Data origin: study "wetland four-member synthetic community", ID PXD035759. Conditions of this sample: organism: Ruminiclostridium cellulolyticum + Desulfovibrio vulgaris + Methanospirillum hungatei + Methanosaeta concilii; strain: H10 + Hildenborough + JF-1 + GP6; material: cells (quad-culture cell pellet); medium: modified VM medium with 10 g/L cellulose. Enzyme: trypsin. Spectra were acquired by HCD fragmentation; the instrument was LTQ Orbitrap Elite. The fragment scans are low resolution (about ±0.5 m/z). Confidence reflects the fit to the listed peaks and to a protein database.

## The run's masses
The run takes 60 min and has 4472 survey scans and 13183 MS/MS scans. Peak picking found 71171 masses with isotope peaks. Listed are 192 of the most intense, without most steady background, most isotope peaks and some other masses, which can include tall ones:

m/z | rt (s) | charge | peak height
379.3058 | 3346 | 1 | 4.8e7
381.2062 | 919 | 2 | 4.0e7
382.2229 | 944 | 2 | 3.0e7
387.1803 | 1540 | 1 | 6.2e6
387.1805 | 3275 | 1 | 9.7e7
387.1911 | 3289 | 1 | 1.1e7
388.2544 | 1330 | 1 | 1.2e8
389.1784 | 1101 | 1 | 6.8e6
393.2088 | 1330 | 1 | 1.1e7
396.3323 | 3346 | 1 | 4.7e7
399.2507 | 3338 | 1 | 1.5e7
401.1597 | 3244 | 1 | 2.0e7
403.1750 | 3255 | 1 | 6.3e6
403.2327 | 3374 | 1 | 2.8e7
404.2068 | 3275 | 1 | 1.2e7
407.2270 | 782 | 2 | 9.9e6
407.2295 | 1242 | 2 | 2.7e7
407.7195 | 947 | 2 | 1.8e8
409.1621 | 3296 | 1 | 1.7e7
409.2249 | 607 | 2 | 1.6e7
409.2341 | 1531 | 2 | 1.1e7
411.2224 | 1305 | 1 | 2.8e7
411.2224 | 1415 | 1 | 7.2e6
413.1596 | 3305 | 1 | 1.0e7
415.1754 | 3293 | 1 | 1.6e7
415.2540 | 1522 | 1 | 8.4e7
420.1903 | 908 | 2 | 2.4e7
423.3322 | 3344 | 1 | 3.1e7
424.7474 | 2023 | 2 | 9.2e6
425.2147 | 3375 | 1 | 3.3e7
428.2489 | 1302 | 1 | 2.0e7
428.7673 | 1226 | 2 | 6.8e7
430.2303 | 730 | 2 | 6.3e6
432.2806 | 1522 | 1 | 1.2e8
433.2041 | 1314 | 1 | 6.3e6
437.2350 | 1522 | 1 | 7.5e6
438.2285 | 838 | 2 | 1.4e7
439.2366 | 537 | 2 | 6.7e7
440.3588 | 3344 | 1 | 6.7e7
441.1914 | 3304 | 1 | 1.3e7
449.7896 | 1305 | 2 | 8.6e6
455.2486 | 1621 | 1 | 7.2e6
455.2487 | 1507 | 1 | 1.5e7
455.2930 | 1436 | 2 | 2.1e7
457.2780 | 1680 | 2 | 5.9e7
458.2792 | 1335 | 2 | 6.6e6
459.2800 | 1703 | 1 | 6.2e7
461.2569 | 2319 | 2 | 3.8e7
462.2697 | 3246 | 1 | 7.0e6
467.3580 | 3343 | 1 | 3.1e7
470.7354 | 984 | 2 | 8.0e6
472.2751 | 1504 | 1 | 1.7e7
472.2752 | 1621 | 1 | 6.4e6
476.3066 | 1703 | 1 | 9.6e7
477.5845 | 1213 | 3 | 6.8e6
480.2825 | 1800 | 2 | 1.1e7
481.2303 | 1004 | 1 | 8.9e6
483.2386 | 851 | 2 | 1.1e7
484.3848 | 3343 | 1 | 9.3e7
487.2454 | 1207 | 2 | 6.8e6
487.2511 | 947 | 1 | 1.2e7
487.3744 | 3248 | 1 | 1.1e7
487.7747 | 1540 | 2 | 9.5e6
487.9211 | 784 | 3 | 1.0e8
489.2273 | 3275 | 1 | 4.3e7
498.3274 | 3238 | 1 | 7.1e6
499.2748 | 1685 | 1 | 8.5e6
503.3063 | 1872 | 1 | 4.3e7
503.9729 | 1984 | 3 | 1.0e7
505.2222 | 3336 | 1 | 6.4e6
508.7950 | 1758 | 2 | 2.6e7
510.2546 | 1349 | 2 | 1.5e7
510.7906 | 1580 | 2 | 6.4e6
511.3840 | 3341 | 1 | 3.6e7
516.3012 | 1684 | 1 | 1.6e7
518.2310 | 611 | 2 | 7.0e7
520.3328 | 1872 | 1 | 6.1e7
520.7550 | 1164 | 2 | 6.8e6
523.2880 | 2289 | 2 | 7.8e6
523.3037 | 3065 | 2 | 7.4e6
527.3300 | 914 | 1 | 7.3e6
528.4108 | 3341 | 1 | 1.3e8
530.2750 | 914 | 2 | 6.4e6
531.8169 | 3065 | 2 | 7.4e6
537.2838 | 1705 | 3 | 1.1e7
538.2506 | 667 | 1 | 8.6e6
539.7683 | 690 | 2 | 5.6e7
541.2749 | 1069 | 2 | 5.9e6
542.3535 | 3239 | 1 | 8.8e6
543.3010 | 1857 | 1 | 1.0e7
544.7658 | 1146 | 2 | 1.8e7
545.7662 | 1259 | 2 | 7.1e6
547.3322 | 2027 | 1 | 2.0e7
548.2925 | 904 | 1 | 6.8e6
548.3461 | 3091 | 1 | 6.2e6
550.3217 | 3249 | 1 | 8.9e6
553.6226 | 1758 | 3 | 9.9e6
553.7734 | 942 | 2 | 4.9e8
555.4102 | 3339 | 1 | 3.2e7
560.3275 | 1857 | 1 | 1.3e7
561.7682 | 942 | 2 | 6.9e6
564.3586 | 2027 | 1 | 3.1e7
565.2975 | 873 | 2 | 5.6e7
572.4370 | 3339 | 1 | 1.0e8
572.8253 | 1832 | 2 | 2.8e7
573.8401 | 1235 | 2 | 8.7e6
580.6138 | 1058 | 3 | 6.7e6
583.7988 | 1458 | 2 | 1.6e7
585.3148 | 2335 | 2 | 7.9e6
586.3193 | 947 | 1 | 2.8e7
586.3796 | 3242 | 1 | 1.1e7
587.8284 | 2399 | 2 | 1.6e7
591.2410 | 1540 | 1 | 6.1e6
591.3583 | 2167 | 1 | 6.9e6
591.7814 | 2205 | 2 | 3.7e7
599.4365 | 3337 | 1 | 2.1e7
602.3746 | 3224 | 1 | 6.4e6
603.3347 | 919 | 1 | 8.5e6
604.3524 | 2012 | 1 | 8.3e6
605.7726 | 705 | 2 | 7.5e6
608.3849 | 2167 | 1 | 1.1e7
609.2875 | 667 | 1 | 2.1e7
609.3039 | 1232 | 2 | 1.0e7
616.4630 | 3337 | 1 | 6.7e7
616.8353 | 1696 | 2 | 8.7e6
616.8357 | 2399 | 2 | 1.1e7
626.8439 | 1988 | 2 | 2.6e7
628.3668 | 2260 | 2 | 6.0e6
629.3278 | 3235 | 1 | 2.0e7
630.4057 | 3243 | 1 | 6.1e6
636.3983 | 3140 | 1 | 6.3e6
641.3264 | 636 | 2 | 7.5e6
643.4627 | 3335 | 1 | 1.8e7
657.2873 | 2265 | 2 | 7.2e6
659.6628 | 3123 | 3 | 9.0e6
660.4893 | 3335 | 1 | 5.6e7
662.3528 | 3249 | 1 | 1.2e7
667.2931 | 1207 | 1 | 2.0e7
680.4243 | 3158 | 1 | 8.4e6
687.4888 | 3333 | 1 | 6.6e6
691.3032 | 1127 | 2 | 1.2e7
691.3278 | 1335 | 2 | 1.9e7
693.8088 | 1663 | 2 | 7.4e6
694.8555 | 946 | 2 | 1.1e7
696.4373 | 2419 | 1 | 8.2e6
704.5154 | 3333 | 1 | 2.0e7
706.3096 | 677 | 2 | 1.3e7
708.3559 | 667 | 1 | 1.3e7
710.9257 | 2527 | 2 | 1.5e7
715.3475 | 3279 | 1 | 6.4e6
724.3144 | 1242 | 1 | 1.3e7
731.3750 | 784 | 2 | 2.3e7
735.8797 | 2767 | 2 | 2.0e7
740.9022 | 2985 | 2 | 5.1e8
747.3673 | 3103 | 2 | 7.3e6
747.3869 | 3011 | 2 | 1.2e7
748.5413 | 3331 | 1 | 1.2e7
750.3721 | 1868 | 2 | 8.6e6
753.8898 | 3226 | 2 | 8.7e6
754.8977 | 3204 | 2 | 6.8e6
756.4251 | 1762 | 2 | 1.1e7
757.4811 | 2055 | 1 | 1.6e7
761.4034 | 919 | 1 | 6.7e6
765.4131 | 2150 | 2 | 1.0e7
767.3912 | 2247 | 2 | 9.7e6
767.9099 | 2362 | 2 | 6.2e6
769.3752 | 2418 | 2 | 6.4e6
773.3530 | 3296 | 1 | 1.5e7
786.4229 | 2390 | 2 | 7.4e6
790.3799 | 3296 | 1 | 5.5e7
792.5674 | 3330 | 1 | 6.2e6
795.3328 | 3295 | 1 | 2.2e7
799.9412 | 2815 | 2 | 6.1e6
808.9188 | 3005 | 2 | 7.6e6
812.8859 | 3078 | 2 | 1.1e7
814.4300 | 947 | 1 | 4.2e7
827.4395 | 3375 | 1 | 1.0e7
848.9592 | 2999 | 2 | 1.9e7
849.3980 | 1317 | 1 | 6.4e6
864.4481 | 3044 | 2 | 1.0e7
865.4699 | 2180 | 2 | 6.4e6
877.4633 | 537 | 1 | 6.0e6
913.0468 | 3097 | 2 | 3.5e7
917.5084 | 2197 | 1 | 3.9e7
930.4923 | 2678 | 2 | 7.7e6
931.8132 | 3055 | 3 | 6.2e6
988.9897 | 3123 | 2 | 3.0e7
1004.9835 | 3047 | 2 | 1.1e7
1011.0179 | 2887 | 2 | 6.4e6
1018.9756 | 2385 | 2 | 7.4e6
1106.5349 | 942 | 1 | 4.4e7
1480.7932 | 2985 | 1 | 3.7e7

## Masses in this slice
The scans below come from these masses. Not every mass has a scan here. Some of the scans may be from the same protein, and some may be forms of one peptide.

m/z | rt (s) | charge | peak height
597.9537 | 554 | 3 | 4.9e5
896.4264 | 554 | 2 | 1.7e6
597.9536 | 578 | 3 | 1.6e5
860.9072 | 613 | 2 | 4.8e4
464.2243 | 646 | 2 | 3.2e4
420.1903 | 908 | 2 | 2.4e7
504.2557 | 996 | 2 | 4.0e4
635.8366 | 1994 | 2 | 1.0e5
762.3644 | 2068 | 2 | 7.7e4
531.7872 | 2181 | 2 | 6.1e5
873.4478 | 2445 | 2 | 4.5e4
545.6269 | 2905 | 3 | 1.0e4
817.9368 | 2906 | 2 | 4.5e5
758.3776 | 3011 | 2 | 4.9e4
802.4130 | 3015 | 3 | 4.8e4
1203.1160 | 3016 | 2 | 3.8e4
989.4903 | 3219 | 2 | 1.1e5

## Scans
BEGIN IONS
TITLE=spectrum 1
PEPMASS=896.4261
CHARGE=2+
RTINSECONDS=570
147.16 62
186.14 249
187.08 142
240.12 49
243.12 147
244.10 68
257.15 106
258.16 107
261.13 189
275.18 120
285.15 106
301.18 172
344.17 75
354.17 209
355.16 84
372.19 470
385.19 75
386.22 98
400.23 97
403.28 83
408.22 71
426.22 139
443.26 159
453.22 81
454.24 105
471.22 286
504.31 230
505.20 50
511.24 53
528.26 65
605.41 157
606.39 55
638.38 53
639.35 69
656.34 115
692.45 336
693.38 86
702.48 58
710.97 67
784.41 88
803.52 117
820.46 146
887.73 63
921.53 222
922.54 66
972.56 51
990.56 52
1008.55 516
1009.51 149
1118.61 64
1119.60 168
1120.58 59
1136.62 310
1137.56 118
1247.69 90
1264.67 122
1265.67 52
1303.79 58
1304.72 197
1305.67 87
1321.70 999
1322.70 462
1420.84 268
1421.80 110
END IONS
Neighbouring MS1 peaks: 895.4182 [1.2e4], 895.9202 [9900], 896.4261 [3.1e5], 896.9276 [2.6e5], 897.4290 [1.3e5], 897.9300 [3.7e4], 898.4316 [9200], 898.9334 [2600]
Possible peptides:
* ADGQVGQQSTQSTTQQK: near certain, 99%
Protein: Uncharacterized protein (Ccel_0135, B8I4G9)
Fragment matches: 1321.70 -> y12 | 1008.55 -> y9 | 372.19 -> b4 | 1322.70 -> y12 13C | 692.45 -> y6 | 1136.62 -> y10 | 471.22 -> b5 | 1420.84 -> y13 | 504.31 -> y4 | 921.53 -> y8 | 354.17 -> b4-H2O | 1304.72 -> y12-NH3 | 1119.60 -> y10-NH3 | 443.26 -> a5 | 605.41 -> y5 | 1009.51 -> y9 13C | 820.46 -> y7 | 187.08 -> b2 | 1264.67 -> y11 | 275.18 -> y2 | 1137.56 -> y10 13C | 803.52 -> y15++ or y7-NH3 | 656.34 -> b7 | 1421.80 -> y13 13C | 258.16 -> y2-NH3 | 257.15 -> y2-H2O | 454.24 -> b5-NH3 | 386.22 -> y3-NH3 | 1247.69 -> y11-NH3 | 784.41 -> b8 | 1305.67 -> y12-NH3 13C | 693.38 -> y6 13C | 403.28 -> y3 | 453.22 -> b5-H2O | 385.19 -> y3-H2O | 344.17 -> a4 | 639.35 -> b7-NH3 | 244.10 -> b3 | 710.97 -> y13++ | 922.54 -> y8 13C | 528.26 -> b6 | 1118.61 -> y10-H2O | 887.73 -> precursor-H2O++ | 147.16 -> y1 | 1120.58 -> y10-NH3 13C | 1303.79 -> y12-H2O | 606.39 -> y5 13C | 638.38 -> b7-H2O | 511.24 -> b6-NH3 | 1265.67 -> y11 13C | 990.56 -> y9-H2O | 972.56 -> b10 | 505.20 -> y4 13C

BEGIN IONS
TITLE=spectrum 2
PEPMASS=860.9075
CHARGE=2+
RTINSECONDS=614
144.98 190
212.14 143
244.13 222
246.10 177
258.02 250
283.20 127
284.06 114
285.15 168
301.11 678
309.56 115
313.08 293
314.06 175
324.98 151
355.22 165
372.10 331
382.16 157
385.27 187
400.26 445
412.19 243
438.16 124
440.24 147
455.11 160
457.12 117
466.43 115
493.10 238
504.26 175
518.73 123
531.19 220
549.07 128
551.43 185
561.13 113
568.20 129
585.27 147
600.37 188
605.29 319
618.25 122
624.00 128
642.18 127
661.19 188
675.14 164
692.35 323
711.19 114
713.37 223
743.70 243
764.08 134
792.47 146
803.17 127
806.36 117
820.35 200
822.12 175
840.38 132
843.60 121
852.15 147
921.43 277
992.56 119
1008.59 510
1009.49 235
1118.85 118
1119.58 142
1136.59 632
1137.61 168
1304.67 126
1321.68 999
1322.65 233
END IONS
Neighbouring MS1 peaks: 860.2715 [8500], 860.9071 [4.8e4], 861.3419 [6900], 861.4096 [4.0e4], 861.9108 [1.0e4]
Against scan 1, the neutral mass is about 71.04 Da lighter. The peaks in common include scan 1's y4, y5, y6, y7, y8, y9, y10 and y12. Shifted by that mass: scan 1's b4 to 301.11 (b3 here), b5 to 400.26 (b4 here), b6 to 457.12 (b5 here), b7 to 585.27 (b6 here), b8 to 713.37 (b7 here).
Possible peptides:
* DGQVGQQSTQSTTQQK: near certain, 99%
Protein: Uncharacterized protein (Ccel_0135, B8I4G9)
Fragment matches: 1321.68 -> y12 | 301.11 -> b3 | 1136.59 -> y10 | 1008.59 -> y9 | 400.26 -> b4 | 372.10 -> a4 | 692.35 -> y6 | 605.29 -> y5 | 921.43 -> y8 | 1009.49 -> y9 13C | 1322.65 -> y12 13C | 713.37 -> b7 | 820.35 -> y7 | 144.98 -> a2 | 385.27 -> y3-H2O | 504.26 -> y4 | 1137.61 -> y10 13C | 382.16 -> b4-H2O | 585.27 -> b6 | 440.24 -> b5-NH3 | 852.15 -> precursor-H2O++ | 1119.58 -> y10-NH3 | 568.20 -> b6-NH3 | 283.20 -> b3-H2O | 1304.67 -> y12-NH3 | 457.12 -> b5

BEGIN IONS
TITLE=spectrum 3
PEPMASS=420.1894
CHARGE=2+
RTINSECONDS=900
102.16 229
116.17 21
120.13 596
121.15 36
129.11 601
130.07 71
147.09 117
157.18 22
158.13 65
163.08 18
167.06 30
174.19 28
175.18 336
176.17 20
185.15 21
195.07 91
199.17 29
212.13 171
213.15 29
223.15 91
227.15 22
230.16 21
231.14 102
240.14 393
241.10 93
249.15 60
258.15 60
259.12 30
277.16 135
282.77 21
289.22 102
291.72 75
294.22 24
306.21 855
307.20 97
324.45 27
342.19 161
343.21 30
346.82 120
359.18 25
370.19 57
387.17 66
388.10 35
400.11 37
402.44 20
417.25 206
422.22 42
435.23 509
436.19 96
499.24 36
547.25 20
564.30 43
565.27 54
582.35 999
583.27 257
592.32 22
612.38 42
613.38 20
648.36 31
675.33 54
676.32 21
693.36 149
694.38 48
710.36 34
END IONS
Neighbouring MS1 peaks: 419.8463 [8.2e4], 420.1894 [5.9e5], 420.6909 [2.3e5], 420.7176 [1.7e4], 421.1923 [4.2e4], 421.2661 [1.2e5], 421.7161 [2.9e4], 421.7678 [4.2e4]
Possible peptides: unknown

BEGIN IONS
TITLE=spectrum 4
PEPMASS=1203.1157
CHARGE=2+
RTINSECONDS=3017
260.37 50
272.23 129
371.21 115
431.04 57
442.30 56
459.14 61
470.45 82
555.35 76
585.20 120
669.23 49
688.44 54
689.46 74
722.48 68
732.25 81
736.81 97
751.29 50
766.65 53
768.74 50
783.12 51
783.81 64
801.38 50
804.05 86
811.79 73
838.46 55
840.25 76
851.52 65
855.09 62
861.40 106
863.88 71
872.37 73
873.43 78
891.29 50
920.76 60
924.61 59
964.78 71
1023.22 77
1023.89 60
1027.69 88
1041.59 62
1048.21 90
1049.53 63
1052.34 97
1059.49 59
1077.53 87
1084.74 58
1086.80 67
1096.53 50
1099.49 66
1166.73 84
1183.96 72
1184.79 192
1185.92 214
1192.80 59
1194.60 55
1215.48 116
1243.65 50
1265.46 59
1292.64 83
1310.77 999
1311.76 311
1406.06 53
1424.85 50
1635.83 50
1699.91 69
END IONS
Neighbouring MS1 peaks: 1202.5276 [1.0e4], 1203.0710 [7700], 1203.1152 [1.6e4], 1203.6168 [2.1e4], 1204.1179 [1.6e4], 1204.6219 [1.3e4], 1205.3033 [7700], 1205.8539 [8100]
Possible peptides:
* LLYSAGTM[+15.9949]EIPEGSEIIDVVPR: near certain, 99%
Protein: Cell division protein FtsA (ftsA, B8I3X8)
Fragment matches: 1310.77 -> y12 | 1311.76 -> y12 13C | 272.23 -> y2 | 585.20 -> y5 | 371.21 -> y3 | 1027.69 -> y9 | 1077.53 -> b10-H2O | 1292.64 -> y12-H2O | 470.45 -> y4 | 811.79 -> y7 | 1699.91 -> y15 | 1192.80 -> b11 | 1084.74 -> y10 | 688.44 -> b7-H2O

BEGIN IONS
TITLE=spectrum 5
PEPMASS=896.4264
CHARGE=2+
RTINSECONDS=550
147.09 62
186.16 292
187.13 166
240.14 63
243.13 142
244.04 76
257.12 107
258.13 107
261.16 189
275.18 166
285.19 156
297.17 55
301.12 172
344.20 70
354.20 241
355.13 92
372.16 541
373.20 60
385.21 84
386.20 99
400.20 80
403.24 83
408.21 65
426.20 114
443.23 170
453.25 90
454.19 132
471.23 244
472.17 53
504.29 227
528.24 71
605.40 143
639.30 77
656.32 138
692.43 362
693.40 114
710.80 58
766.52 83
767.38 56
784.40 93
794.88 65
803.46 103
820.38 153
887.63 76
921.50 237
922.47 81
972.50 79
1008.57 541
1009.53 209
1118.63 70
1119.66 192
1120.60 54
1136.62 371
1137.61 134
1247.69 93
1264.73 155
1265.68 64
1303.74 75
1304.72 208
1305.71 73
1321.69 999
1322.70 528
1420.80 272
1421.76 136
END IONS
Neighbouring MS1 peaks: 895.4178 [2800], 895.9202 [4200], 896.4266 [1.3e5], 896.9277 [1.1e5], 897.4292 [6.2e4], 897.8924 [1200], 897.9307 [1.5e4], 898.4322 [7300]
Same precursor as scan 1 and at about the same time. The peaks in common include that scan's y7, y8, y9, y10, y11, y12, y13 and y13++.
Possible peptides:
* ADGQVGQQSTQSTTQQK: near certain, 99%
Protein: Uncharacterized protein (Ccel_0135, B8I4G9)
Fragment matches: 1321.69 -> y12 | 372.16 -> b4 | 1008.57 -> y9 | 1322.70 -> y12 13C | 1136.62 -> y10 | 692.43 -> y6 | 1420.80 -> y13 | 471.23 -> b5 | 354.20 -> b4-H2O | 921.50 -> y8 | 504.29 -> y4 | 1009.53 -> y9 13C | 1304.72 -> y12-NH3 | 1119.66 -> y10-NH3 | 443.23 -> a5 | 187.13 -> b2 | 275.18 -> y2 | 1264.73 -> y11 | 820.38 -> y7 | 605.40 -> y5 | 656.32 -> b7 | 1421.76 -> y13 13C | 1137.61 -> y10 13C | 454.19 -> b5-NH3 | 693.40 -> y6 13C | 257.12 -> y2-H2O | 258.13 -> y2-NH3 | 803.46 -> y7-NH3 or y15++ | 386.20 -> y3-NH3 | 1247.69 -> y11-NH3 | 784.40 -> b8 | 453.25 -> b5-H2O | 385.21 -> y3-H2O | 403.24 -> y3 | 922.47 -> y8 13C | 972.50 -> b10 | 639.30 -> b7-NH3 | 887.63 -> precursor-H2O++ | 1303.74 -> y12-H2O | 1305.71 -> y12-NH3 13C | 528.24 -> b6 | 344.20 -> a4 | 1118.63 -> y10-H2O | 1265.68 -> y11 13C | 147.09 -> y1 | 373.20 -> b4 13C | 710.80 -> y13++ | 1120.60 -> y10-NH3 13C | 472.17 -> b5 13C

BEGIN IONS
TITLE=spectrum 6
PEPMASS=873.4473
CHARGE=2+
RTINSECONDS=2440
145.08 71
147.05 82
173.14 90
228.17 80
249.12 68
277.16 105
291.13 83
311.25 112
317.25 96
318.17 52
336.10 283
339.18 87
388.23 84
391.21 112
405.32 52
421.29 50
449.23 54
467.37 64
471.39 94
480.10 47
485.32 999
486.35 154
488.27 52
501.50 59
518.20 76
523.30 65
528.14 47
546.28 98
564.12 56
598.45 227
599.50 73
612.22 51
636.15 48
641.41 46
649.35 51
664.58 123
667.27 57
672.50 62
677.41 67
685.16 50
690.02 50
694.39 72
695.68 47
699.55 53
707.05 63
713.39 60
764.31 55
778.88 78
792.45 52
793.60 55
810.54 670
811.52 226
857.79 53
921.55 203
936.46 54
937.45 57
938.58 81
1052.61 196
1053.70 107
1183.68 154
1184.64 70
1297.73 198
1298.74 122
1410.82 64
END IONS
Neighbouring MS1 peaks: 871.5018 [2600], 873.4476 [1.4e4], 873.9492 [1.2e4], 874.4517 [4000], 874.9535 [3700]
Possible peptides:
* TAYLNMNQPDIPAGLK: near certain, 99%
Protein: Sirohydrochlorin cobaltochelatase (cbiX, F4BW73, Methanothrix soehngenii)
Fragment matches: 485.32 -> y5 | 810.54 -> y8 | 336.10 -> b3 | 598.45 -> y6 | 811.52 -> y8 13C | 921.55 -> y9-NH3 | 1297.73 -> y12 | 1052.61 -> y10 | 1183.68 -> y11 | 486.35 -> y5 13C | 1298.74 -> y12 13C | 1053.70 -> y10 13C | 546.28 -> b5-NH3 | 317.25 -> y3 | 173.14 -> b2 | 388.23 -> y4 | 147.05 -> y1 | 938.58 -> y9 | 599.50 -> y6 13C | 694.39 -> b6 | 145.08 -> a2 | 1184.64 -> y11 13C | 677.41 -> b6-NH3 | 467.37 -> y5-H2O | 1410.82 -> y13 | 713.39 -> y7 | 936.46 -> b8 | 449.23 -> b4 | 792.45 -> y8-H2O | 649.35 -> y12++ | 421.29 -> a4

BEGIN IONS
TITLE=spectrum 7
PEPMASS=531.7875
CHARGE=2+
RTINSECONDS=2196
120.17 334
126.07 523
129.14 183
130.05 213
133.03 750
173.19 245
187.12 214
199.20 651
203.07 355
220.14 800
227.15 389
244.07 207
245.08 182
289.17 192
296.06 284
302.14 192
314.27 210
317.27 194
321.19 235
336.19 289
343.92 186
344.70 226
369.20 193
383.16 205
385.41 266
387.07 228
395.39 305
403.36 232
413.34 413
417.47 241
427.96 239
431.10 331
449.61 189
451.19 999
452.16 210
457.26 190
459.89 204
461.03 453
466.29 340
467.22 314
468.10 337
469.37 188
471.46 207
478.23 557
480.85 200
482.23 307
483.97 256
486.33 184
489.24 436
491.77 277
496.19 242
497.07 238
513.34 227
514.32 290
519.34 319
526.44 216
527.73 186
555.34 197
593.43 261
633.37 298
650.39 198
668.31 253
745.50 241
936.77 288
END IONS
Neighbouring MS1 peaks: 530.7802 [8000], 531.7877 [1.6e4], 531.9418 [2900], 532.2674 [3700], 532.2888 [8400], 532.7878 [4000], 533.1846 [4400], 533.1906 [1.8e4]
Possible peptides:
* ILSVLTDTSN: near certain, 99%
Protein: DUF4364 domain-containing protein (Ccel_1326, B8I182)
Fragment matches: 220.14 -> y2 | 133.03 -> y1 | 199.20 -> a2 | 413.34 -> b4 | 227.15 -> b2 | 395.39 -> b4-H2O | 296.06 -> b3-H2O | 385.41 -> a4 | 321.19 -> y3 | 526.44 -> b5 | 314.27 -> b3 | 650.39 -> y6

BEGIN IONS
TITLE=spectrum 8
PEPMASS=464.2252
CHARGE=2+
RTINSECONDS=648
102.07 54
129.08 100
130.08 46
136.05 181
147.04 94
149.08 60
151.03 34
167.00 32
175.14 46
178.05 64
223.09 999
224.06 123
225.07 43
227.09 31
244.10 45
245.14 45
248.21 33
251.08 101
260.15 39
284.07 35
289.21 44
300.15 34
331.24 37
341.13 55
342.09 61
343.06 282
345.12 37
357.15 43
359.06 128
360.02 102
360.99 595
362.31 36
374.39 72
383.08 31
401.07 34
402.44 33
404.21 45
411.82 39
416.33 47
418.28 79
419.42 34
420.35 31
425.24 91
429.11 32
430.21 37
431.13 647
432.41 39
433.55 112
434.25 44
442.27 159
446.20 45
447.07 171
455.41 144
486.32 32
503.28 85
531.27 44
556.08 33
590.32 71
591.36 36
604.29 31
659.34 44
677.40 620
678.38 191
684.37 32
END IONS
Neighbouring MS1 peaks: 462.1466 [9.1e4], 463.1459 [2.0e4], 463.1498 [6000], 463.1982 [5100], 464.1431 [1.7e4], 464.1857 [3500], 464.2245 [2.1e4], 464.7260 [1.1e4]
Possible peptides:
* SYSSENIK: near certain, 98%
Protein: S-layer domain protein (Ccel_0274, B8I581)
Fragment matches: 223.09 -> a2 | 677.40 -> y6 | 678.38 -> y6 13C | 136.05 -> imm. Y | 455.41 -> precursor-H2O++ | 251.08 -> b2 | 129.08 -> y1-H2O | 147.04 -> y1 | 425.24 -> b4 | 503.28 -> y4 | 374.39 -> y3 | 590.32 -> y5 | 659.34 -> y6-H2O | 260.15 -> y2 | 591.36 -> y5 13C

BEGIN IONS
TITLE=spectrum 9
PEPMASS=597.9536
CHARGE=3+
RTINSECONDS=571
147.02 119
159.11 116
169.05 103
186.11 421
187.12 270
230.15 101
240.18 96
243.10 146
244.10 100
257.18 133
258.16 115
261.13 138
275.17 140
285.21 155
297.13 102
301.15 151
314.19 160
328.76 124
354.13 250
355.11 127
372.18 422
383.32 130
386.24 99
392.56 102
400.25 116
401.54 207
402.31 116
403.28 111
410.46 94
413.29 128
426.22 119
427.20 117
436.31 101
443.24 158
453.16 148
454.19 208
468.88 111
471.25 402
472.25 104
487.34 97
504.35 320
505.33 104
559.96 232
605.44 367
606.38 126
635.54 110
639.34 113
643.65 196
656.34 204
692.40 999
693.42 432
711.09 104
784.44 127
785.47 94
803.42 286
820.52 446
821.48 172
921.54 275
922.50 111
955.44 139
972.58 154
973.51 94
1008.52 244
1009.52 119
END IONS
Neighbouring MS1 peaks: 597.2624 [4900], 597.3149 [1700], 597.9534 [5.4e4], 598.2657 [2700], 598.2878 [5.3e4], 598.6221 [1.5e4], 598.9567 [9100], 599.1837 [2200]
Same neutral mass as scan 5, at another charge and at about the same time. Recurring here: scan 5's y3, y4, y5, y6, y7, y8, y9 and y13++.
Possible peptides:
* ADGQVGQQSTQSTTQQK: near certain, 99%
Protein: Uncharacterized protein (Ccel_0135, B8I4G9)
Fragment matches: 692.40 -> y6 | 820.52 -> y7 | 693.42 -> y6 13C | 372.18 -> b4 | 471.25 -> b5 | 605.44 -> y5 | 504.35 -> y4 | 803.42 -> y15++ or y7-NH3 | 921.54 -> y8 | 354.13 -> b4-H2O | 1008.52 -> y9 | 454.19 -> b5-NH3 | 656.34 -> b7 | 821.48 -> y7 13C | 443.24 -> a5 | 972.58 -> b10 | 275.17 -> y2 | 257.18 -> y2-H2O | 784.44 -> b8 | 606.38 -> y5 13C | 147.02 -> y1 | 1009.52 -> y9 13C | 159.11 -> a2 | 639.34 -> b7-NH3 | 922.50 -> y8 13C | 403.28 -> y3 | 711.09 -> y13++ | 505.33 -> y4 13C | 472.25 -> b5 13C | 436.31 -> b9++ | 386.24 -> y3-NH3 | 973.51 -> b10 13C

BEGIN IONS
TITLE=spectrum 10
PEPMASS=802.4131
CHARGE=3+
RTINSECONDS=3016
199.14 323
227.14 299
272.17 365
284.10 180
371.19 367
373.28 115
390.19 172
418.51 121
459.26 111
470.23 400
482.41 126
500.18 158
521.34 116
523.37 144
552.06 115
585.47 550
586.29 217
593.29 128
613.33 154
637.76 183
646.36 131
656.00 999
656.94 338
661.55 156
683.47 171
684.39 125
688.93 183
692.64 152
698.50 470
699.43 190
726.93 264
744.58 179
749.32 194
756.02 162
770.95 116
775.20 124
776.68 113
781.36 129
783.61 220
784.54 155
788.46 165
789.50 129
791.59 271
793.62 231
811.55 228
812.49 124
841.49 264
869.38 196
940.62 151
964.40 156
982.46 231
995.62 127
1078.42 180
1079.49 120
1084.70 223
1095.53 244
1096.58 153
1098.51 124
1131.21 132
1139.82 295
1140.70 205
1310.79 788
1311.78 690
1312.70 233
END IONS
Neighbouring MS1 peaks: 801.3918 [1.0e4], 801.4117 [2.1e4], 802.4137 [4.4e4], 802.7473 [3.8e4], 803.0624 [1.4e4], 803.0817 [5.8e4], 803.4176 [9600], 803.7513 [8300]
The same neutral mass as scan 4, in a different charge state and at about the same time. The peaks in common include scan 4's y2, y3, y4, y5, y7, y10 and y12.
Possible peptides:
* LLYSAGTM[+15.9949]EIPEGSEIIDVVPR: near certain, 99%
Protein: Cell division protein FtsA (ftsA, B8I3X8)
Fragment matches: 656.00 -> y12++ | 1310.79 -> y12 | 1311.78 -> y12 13C | 585.47 -> y5 | 698.50 -> y6 | 470.23 -> y4 | 371.19 -> y3 | 272.17 -> y2 | 199.14 -> a2 | 227.14 -> b2 | 1095.53 -> b10 | 982.46 -> b9 | 811.55 -> y7 | 1084.70 -> y10 | 586.29 -> y5 13C | 699.43 -> y6 13C | 390.19 -> b3 | 964.40 -> b9-H2O | 661.55 -> b12++ | 1096.58 -> b10 13C | 940.62 -> y8 | 812.49 -> y7 13C | 459.26 -> b4-H2O

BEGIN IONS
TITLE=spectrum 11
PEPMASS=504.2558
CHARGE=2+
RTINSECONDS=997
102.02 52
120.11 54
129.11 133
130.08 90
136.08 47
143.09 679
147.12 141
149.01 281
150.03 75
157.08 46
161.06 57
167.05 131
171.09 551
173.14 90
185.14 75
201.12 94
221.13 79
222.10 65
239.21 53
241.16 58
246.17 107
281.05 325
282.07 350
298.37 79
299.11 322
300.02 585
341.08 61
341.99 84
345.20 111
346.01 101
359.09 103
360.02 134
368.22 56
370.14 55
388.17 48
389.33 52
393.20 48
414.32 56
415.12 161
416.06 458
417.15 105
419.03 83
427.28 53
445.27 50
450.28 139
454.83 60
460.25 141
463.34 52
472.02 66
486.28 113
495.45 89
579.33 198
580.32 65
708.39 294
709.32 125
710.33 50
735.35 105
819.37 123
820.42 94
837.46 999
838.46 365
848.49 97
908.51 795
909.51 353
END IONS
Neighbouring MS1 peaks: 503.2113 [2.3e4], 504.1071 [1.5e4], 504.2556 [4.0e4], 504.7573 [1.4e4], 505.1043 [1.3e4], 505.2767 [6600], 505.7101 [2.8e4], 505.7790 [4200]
Possible peptides:
* VAEEEGFVK: near certain, 99%
Protein: DUF370 domain-containing protein (Ccel_0005, B8I3R6)
Fragment matches: 837.46 -> y7 | 908.51 -> y8 | 143.09 -> a2 | 300.02 -> b3 | 171.09 -> b2 | 838.46 -> y7 13C | 909.51 -> y8 13C | 282.07 -> b3-H2O | 708.39 -> y6 | 579.33 -> y5 | 147.12 -> y1 | 450.28 -> y4 | 129.11 -> y1-H2O | 709.32 -> y6 13C | 819.37 -> y7-H2O | 246.17 -> y2 | 495.45 -> precursor-H2O++ | 580.32 -> y5 13C | 454.83 -> y8++ | 120.11 -> imm. F | 393.20 -> y3

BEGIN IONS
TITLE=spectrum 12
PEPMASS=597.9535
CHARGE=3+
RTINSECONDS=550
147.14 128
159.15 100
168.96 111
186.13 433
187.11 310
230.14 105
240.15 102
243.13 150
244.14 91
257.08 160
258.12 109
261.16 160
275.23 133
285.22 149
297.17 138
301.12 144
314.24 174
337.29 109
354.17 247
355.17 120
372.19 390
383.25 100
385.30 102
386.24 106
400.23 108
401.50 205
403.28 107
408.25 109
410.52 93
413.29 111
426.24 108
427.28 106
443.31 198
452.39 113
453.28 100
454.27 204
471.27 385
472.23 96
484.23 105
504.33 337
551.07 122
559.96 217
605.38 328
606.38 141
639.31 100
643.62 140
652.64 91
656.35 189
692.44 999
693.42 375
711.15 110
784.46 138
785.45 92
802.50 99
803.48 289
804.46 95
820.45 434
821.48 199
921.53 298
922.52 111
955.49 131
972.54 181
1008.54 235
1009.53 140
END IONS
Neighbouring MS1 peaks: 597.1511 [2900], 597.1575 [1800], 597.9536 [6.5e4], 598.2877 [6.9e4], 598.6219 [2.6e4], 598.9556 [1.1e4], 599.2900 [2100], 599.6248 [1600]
The same precursor as scan 9 and at about the same time. Recurring here: that scan's y3, y4, y5, y6, y7, y8, y9 and y13++.
Possible peptides:
* ADGQVGQQSTQSTTQQK: near certain, 99%
Protein: Uncharacterized protein (Ccel_0135, B8I4G9)
Fragment matches: 692.44 -> y6 | 820.45 -> y7 | 372.19 -> b4 | 471.27 -> b5 | 693.42 -> y6 13C | 504.33 -> y4 | 605.38 -> y5 | 921.53 -> y8 | 803.48 -> y15++ or y7-NH3 | 354.17 -> b4-H2O | 1008.54 -> y9 | 454.27 -> b5-NH3 | 821.48 -> y7 13C | 443.31 -> a5 | 656.35 -> b7 | 972.54 -> b10 | 606.38 -> y5 13C | 1009.53 -> y9 13C | 784.46 -> b8 | 275.23 -> y2 | 147.14 -> y1 | 551.07 -> b11++ | 922.52 -> y8 13C | 711.15 -> y13++ | 403.28 -> y3 | 386.24 -> y3-NH3 | 385.30 -> y3-H2O | 639.31 -> b7-NH3 | 159.15 -> a2 | 802.50 -> y7-H2O | 472.23 -> b5 13C

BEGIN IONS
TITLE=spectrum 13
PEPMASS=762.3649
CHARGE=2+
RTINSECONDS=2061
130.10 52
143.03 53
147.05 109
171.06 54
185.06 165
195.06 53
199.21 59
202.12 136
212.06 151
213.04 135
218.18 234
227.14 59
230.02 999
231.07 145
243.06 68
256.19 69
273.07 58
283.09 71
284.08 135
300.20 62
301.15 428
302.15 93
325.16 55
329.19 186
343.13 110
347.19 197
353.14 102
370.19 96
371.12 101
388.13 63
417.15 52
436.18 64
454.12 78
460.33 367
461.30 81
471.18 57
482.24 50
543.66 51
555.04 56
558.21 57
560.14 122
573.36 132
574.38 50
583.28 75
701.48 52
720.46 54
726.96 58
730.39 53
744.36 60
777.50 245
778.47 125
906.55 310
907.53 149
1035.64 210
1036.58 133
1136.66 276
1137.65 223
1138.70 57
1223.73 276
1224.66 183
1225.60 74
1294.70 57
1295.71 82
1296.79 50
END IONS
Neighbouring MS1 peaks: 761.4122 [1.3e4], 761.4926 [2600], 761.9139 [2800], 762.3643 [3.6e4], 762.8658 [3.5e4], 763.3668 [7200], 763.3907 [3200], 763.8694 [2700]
Possible peptides:
* DNASTEEGFIIEAK: near certain, 99%
Protein: S-layer domain protein (Ccel_0274, B8I581)
Fragment matches: 230.02 -> b2 | 301.15 -> b3 | 460.33 -> y4 | 906.55 -> y8 | 1136.66 -> y10 | 1223.73 -> y11 | 777.50 -> y7 | 218.18 -> y2 | 1137.65 -> y10 13C | 1035.64 -> y9 | 347.19 -> y3 | 329.19 -> y3-H2O | 1224.66 -> y11 13C | 212.06 -> b2-H2O | 907.53 -> y8 13C | 202.12 -> a2 | 284.08 -> b3-NH3 | 1036.58 -> y9 13C | 573.36 -> y5 | 778.47 -> y7 13C | 147.05 -> y1 | 371.12 -> b4-NH3 | 370.19 -> b4-H2O | 461.30 -> y4 13C | 283.09 -> b3-H2O | 388.13 -> b4 | 273.07 -> a3 | 1294.70 -> y12 | 471.18 -> b5-H2O | 720.46 -> y6 | 730.39 -> b7-NH3 | 130.10 -> y1-NH3 | 574.38 -> y5 13C

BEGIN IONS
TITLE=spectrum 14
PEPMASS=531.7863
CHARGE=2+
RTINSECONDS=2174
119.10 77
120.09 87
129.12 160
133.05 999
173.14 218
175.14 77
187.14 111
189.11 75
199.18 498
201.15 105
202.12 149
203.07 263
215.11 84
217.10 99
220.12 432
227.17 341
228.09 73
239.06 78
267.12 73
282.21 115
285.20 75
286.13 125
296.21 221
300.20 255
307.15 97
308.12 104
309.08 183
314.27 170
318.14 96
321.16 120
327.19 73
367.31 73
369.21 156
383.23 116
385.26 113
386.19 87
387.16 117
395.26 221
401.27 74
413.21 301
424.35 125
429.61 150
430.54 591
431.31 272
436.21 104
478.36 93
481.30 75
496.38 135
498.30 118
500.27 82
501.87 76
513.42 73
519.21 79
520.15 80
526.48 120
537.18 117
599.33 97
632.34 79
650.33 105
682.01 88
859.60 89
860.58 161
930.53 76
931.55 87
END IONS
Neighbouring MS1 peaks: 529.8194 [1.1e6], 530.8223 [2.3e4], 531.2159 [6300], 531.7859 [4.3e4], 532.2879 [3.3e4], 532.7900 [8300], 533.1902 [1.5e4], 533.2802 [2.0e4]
The same precursor as scan 7 and at about the same time. The peaks in common include that scan's b2, b3, b4, b5, y1, y2, y3 and y6.
Possible peptides:
* ILSVLTDTSN: near certain, 99%
Protein: DUF4364 domain-containing protein (Ccel_1326, B8I182)
Fragment matches: 133.05 -> y1 | 199.18 -> a2 | 220.12 -> y2 | 227.17 -> b2 | 413.21 -> b4 | 203.07 -> y2-NH3 | 296.21 -> b3-H2O | 395.26 -> b4-H2O | 314.27 -> b3 | 202.12 -> y2-H2O | 286.13 -> a3 | 526.48 -> b5 | 321.16 -> y3 | 537.18 -> y5 | 385.26 -> a4 | 650.33 -> y6 | 436.21 -> y4 | 632.34 -> y6-H2O | 519.21 -> y5-H2O | 930.53 -> b9

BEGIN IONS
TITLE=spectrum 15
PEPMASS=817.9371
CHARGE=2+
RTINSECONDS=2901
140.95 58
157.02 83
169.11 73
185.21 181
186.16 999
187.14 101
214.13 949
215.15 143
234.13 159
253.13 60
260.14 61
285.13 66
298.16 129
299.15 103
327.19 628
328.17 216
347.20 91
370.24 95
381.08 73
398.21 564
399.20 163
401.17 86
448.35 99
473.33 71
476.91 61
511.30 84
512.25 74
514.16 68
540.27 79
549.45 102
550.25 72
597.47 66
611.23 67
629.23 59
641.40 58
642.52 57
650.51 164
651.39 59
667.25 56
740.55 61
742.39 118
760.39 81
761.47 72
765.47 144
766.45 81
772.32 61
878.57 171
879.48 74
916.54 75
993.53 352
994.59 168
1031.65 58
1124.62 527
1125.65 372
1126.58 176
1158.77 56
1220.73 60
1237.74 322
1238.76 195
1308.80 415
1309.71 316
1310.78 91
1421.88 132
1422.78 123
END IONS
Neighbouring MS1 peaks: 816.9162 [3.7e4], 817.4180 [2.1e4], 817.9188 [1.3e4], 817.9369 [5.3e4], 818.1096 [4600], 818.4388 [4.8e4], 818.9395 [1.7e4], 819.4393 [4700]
Possible peptides:
* NVIAIMDIDTTTISK: near certain, 99%
Protein: DUF370 domain-containing protein (Ccel_0005, B8I3R6)
Fragment matches: 186.16 -> a2 | 214.13 -> b2 | 327.19 -> b3 | 398.21 -> b4 | 1124.62 -> y10 | 1308.80 -> y12 | 1125.65 -> y10 13C | 993.53 -> y9 | 1237.74 -> y11 | 1309.71 -> y12 13C | 1238.76 -> y11 13C | 878.57 -> y8 | 994.59 -> y9 13C | 650.51 -> y6 | 399.20 -> b4 13C | 234.13 -> y2 | 765.47 -> y7 | 1421.88 -> y13 | 1422.78 -> y13 13C | 549.45 -> y5 | 448.35 -> y4 | 370.24 -> a4 | 347.20 -> y3 | 511.30 -> b5 | 766.45 -> y7 13C | 879.48 -> y8 13C | 740.55 -> b7-NH3 | 1220.73 -> y11-NH3 | 651.39 -> y6 13C

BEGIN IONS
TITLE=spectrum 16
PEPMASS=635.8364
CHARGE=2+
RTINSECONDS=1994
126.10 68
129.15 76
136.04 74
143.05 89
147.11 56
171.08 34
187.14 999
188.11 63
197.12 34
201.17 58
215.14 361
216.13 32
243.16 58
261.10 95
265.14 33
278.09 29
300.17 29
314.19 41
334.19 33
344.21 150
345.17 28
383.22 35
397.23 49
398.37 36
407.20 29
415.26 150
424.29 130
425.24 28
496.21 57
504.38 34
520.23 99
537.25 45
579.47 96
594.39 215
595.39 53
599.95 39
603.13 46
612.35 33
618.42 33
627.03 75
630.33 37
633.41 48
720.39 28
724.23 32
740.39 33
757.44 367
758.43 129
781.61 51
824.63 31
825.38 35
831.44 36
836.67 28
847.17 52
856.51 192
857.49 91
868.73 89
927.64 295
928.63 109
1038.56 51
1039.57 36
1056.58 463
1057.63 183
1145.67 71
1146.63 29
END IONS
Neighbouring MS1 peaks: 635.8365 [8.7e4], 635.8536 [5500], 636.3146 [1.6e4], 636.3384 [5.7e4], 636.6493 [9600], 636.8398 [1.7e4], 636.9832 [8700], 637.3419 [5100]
Possible peptides:
* TLEAVYGIYNK: near certain, 99%
Protein: 3-dehydroquinate synthase (aroB, B8I359)
Fragment matches: 187.14 -> a2 | 1056.58 -> y9 | 757.44 -> y6 | 215.14 -> b2 | 927.64 -> y8 | 594.39 -> y5 | 856.51 -> y7 | 1057.63 -> y9 13C | 415.26 -> b4 | 344.21 -> b3 | 424.29 -> y3 | 758.43 -> y6 13C | 928.63 -> y8 13C | 261.10 -> y2 | 857.49 -> y7 13C | 129.15 -> y1-H2O | 627.03 -> precursor-H2O++ | 136.04 -> imm. Y | 243.16 -> y2-H2O | 147.11 -> y1 | 595.39 -> y5 13C | 1038.56 -> y9-H2O | 397.23 -> b4-H2O | 537.25 -> y4 | 197.12 -> b2-H2O | 740.39 -> y6-NH3 | 407.20 -> y3-NH3 | 425.24 -> y3 13C

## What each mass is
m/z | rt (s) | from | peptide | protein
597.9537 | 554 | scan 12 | ADGQVGQQSTQSTTQQK | Uncharacterized protein (B8I4G9)
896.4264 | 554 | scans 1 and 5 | ADGQVGQQSTQSTTQQK | Uncharacterized protein (B8I4G9)
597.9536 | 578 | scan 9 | ADGQVGQQSTQSTTQQK | Uncharacterized protein (B8I4G9)
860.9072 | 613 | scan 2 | DGQVGQQSTQSTTQQK | Uncharacterized protein (B8I4G9)
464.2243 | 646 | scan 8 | SYSSENIK | S-layer domain protein (B8I581)
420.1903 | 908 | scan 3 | unlabelled | -
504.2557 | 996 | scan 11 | VAEEEGFVK | DUF370 domain-containing protein (B8I3R6)
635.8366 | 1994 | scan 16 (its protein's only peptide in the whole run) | TLEAVYGIYNK | aroB (rests on one peptide)
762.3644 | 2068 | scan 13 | DNASTEEGFIIEAK | S-layer domain protein (B8I581)
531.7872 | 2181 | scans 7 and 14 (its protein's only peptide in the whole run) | ILSVLTDTSN | DUF4364 domain-containing protein (B8I182) (rests on one peptide)
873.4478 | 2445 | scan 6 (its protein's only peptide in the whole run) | TAYLNMNQPDIPAGLK | cbiX (rests on one peptide)
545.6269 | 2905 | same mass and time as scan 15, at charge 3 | NVIAIMDIDTTTISK | DUF370 domain-containing protein (B8I3R6)
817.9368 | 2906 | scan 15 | NVIAIMDIDTTTISK | DUF370 domain-containing protein (B8I3R6)
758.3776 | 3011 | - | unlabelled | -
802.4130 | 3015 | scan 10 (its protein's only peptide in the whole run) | LLYSAGTM[+15.9949]EIPEGSEIIDVVPR | ftsA (rests on one peptide)
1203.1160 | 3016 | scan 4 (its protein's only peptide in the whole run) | LLYSAGTM[+15.9949]EIPEGSEIIDVVPR | ftsA (rests on one peptide)
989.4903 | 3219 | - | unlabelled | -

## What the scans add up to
- Scans 1, 2, 5, 9 and 12: 2 peptides of Uncharacterized protein (Ccel_0135, B8I4G9). These scans cover residues 15-31 of its 154 residues.
- Scans 8 and 13: 2 peptides of S-layer domain protein (Ccel_0274, B8I581). These scans cover residues 200-207 and 523-536 of its 779 residues.
- Scans 11 and 15: 2 peptides of DUF370 domain-containing protein (Ccel_0005, B8I3R6). These scans cover residues 15-29 and 37-45 of its 89 residues.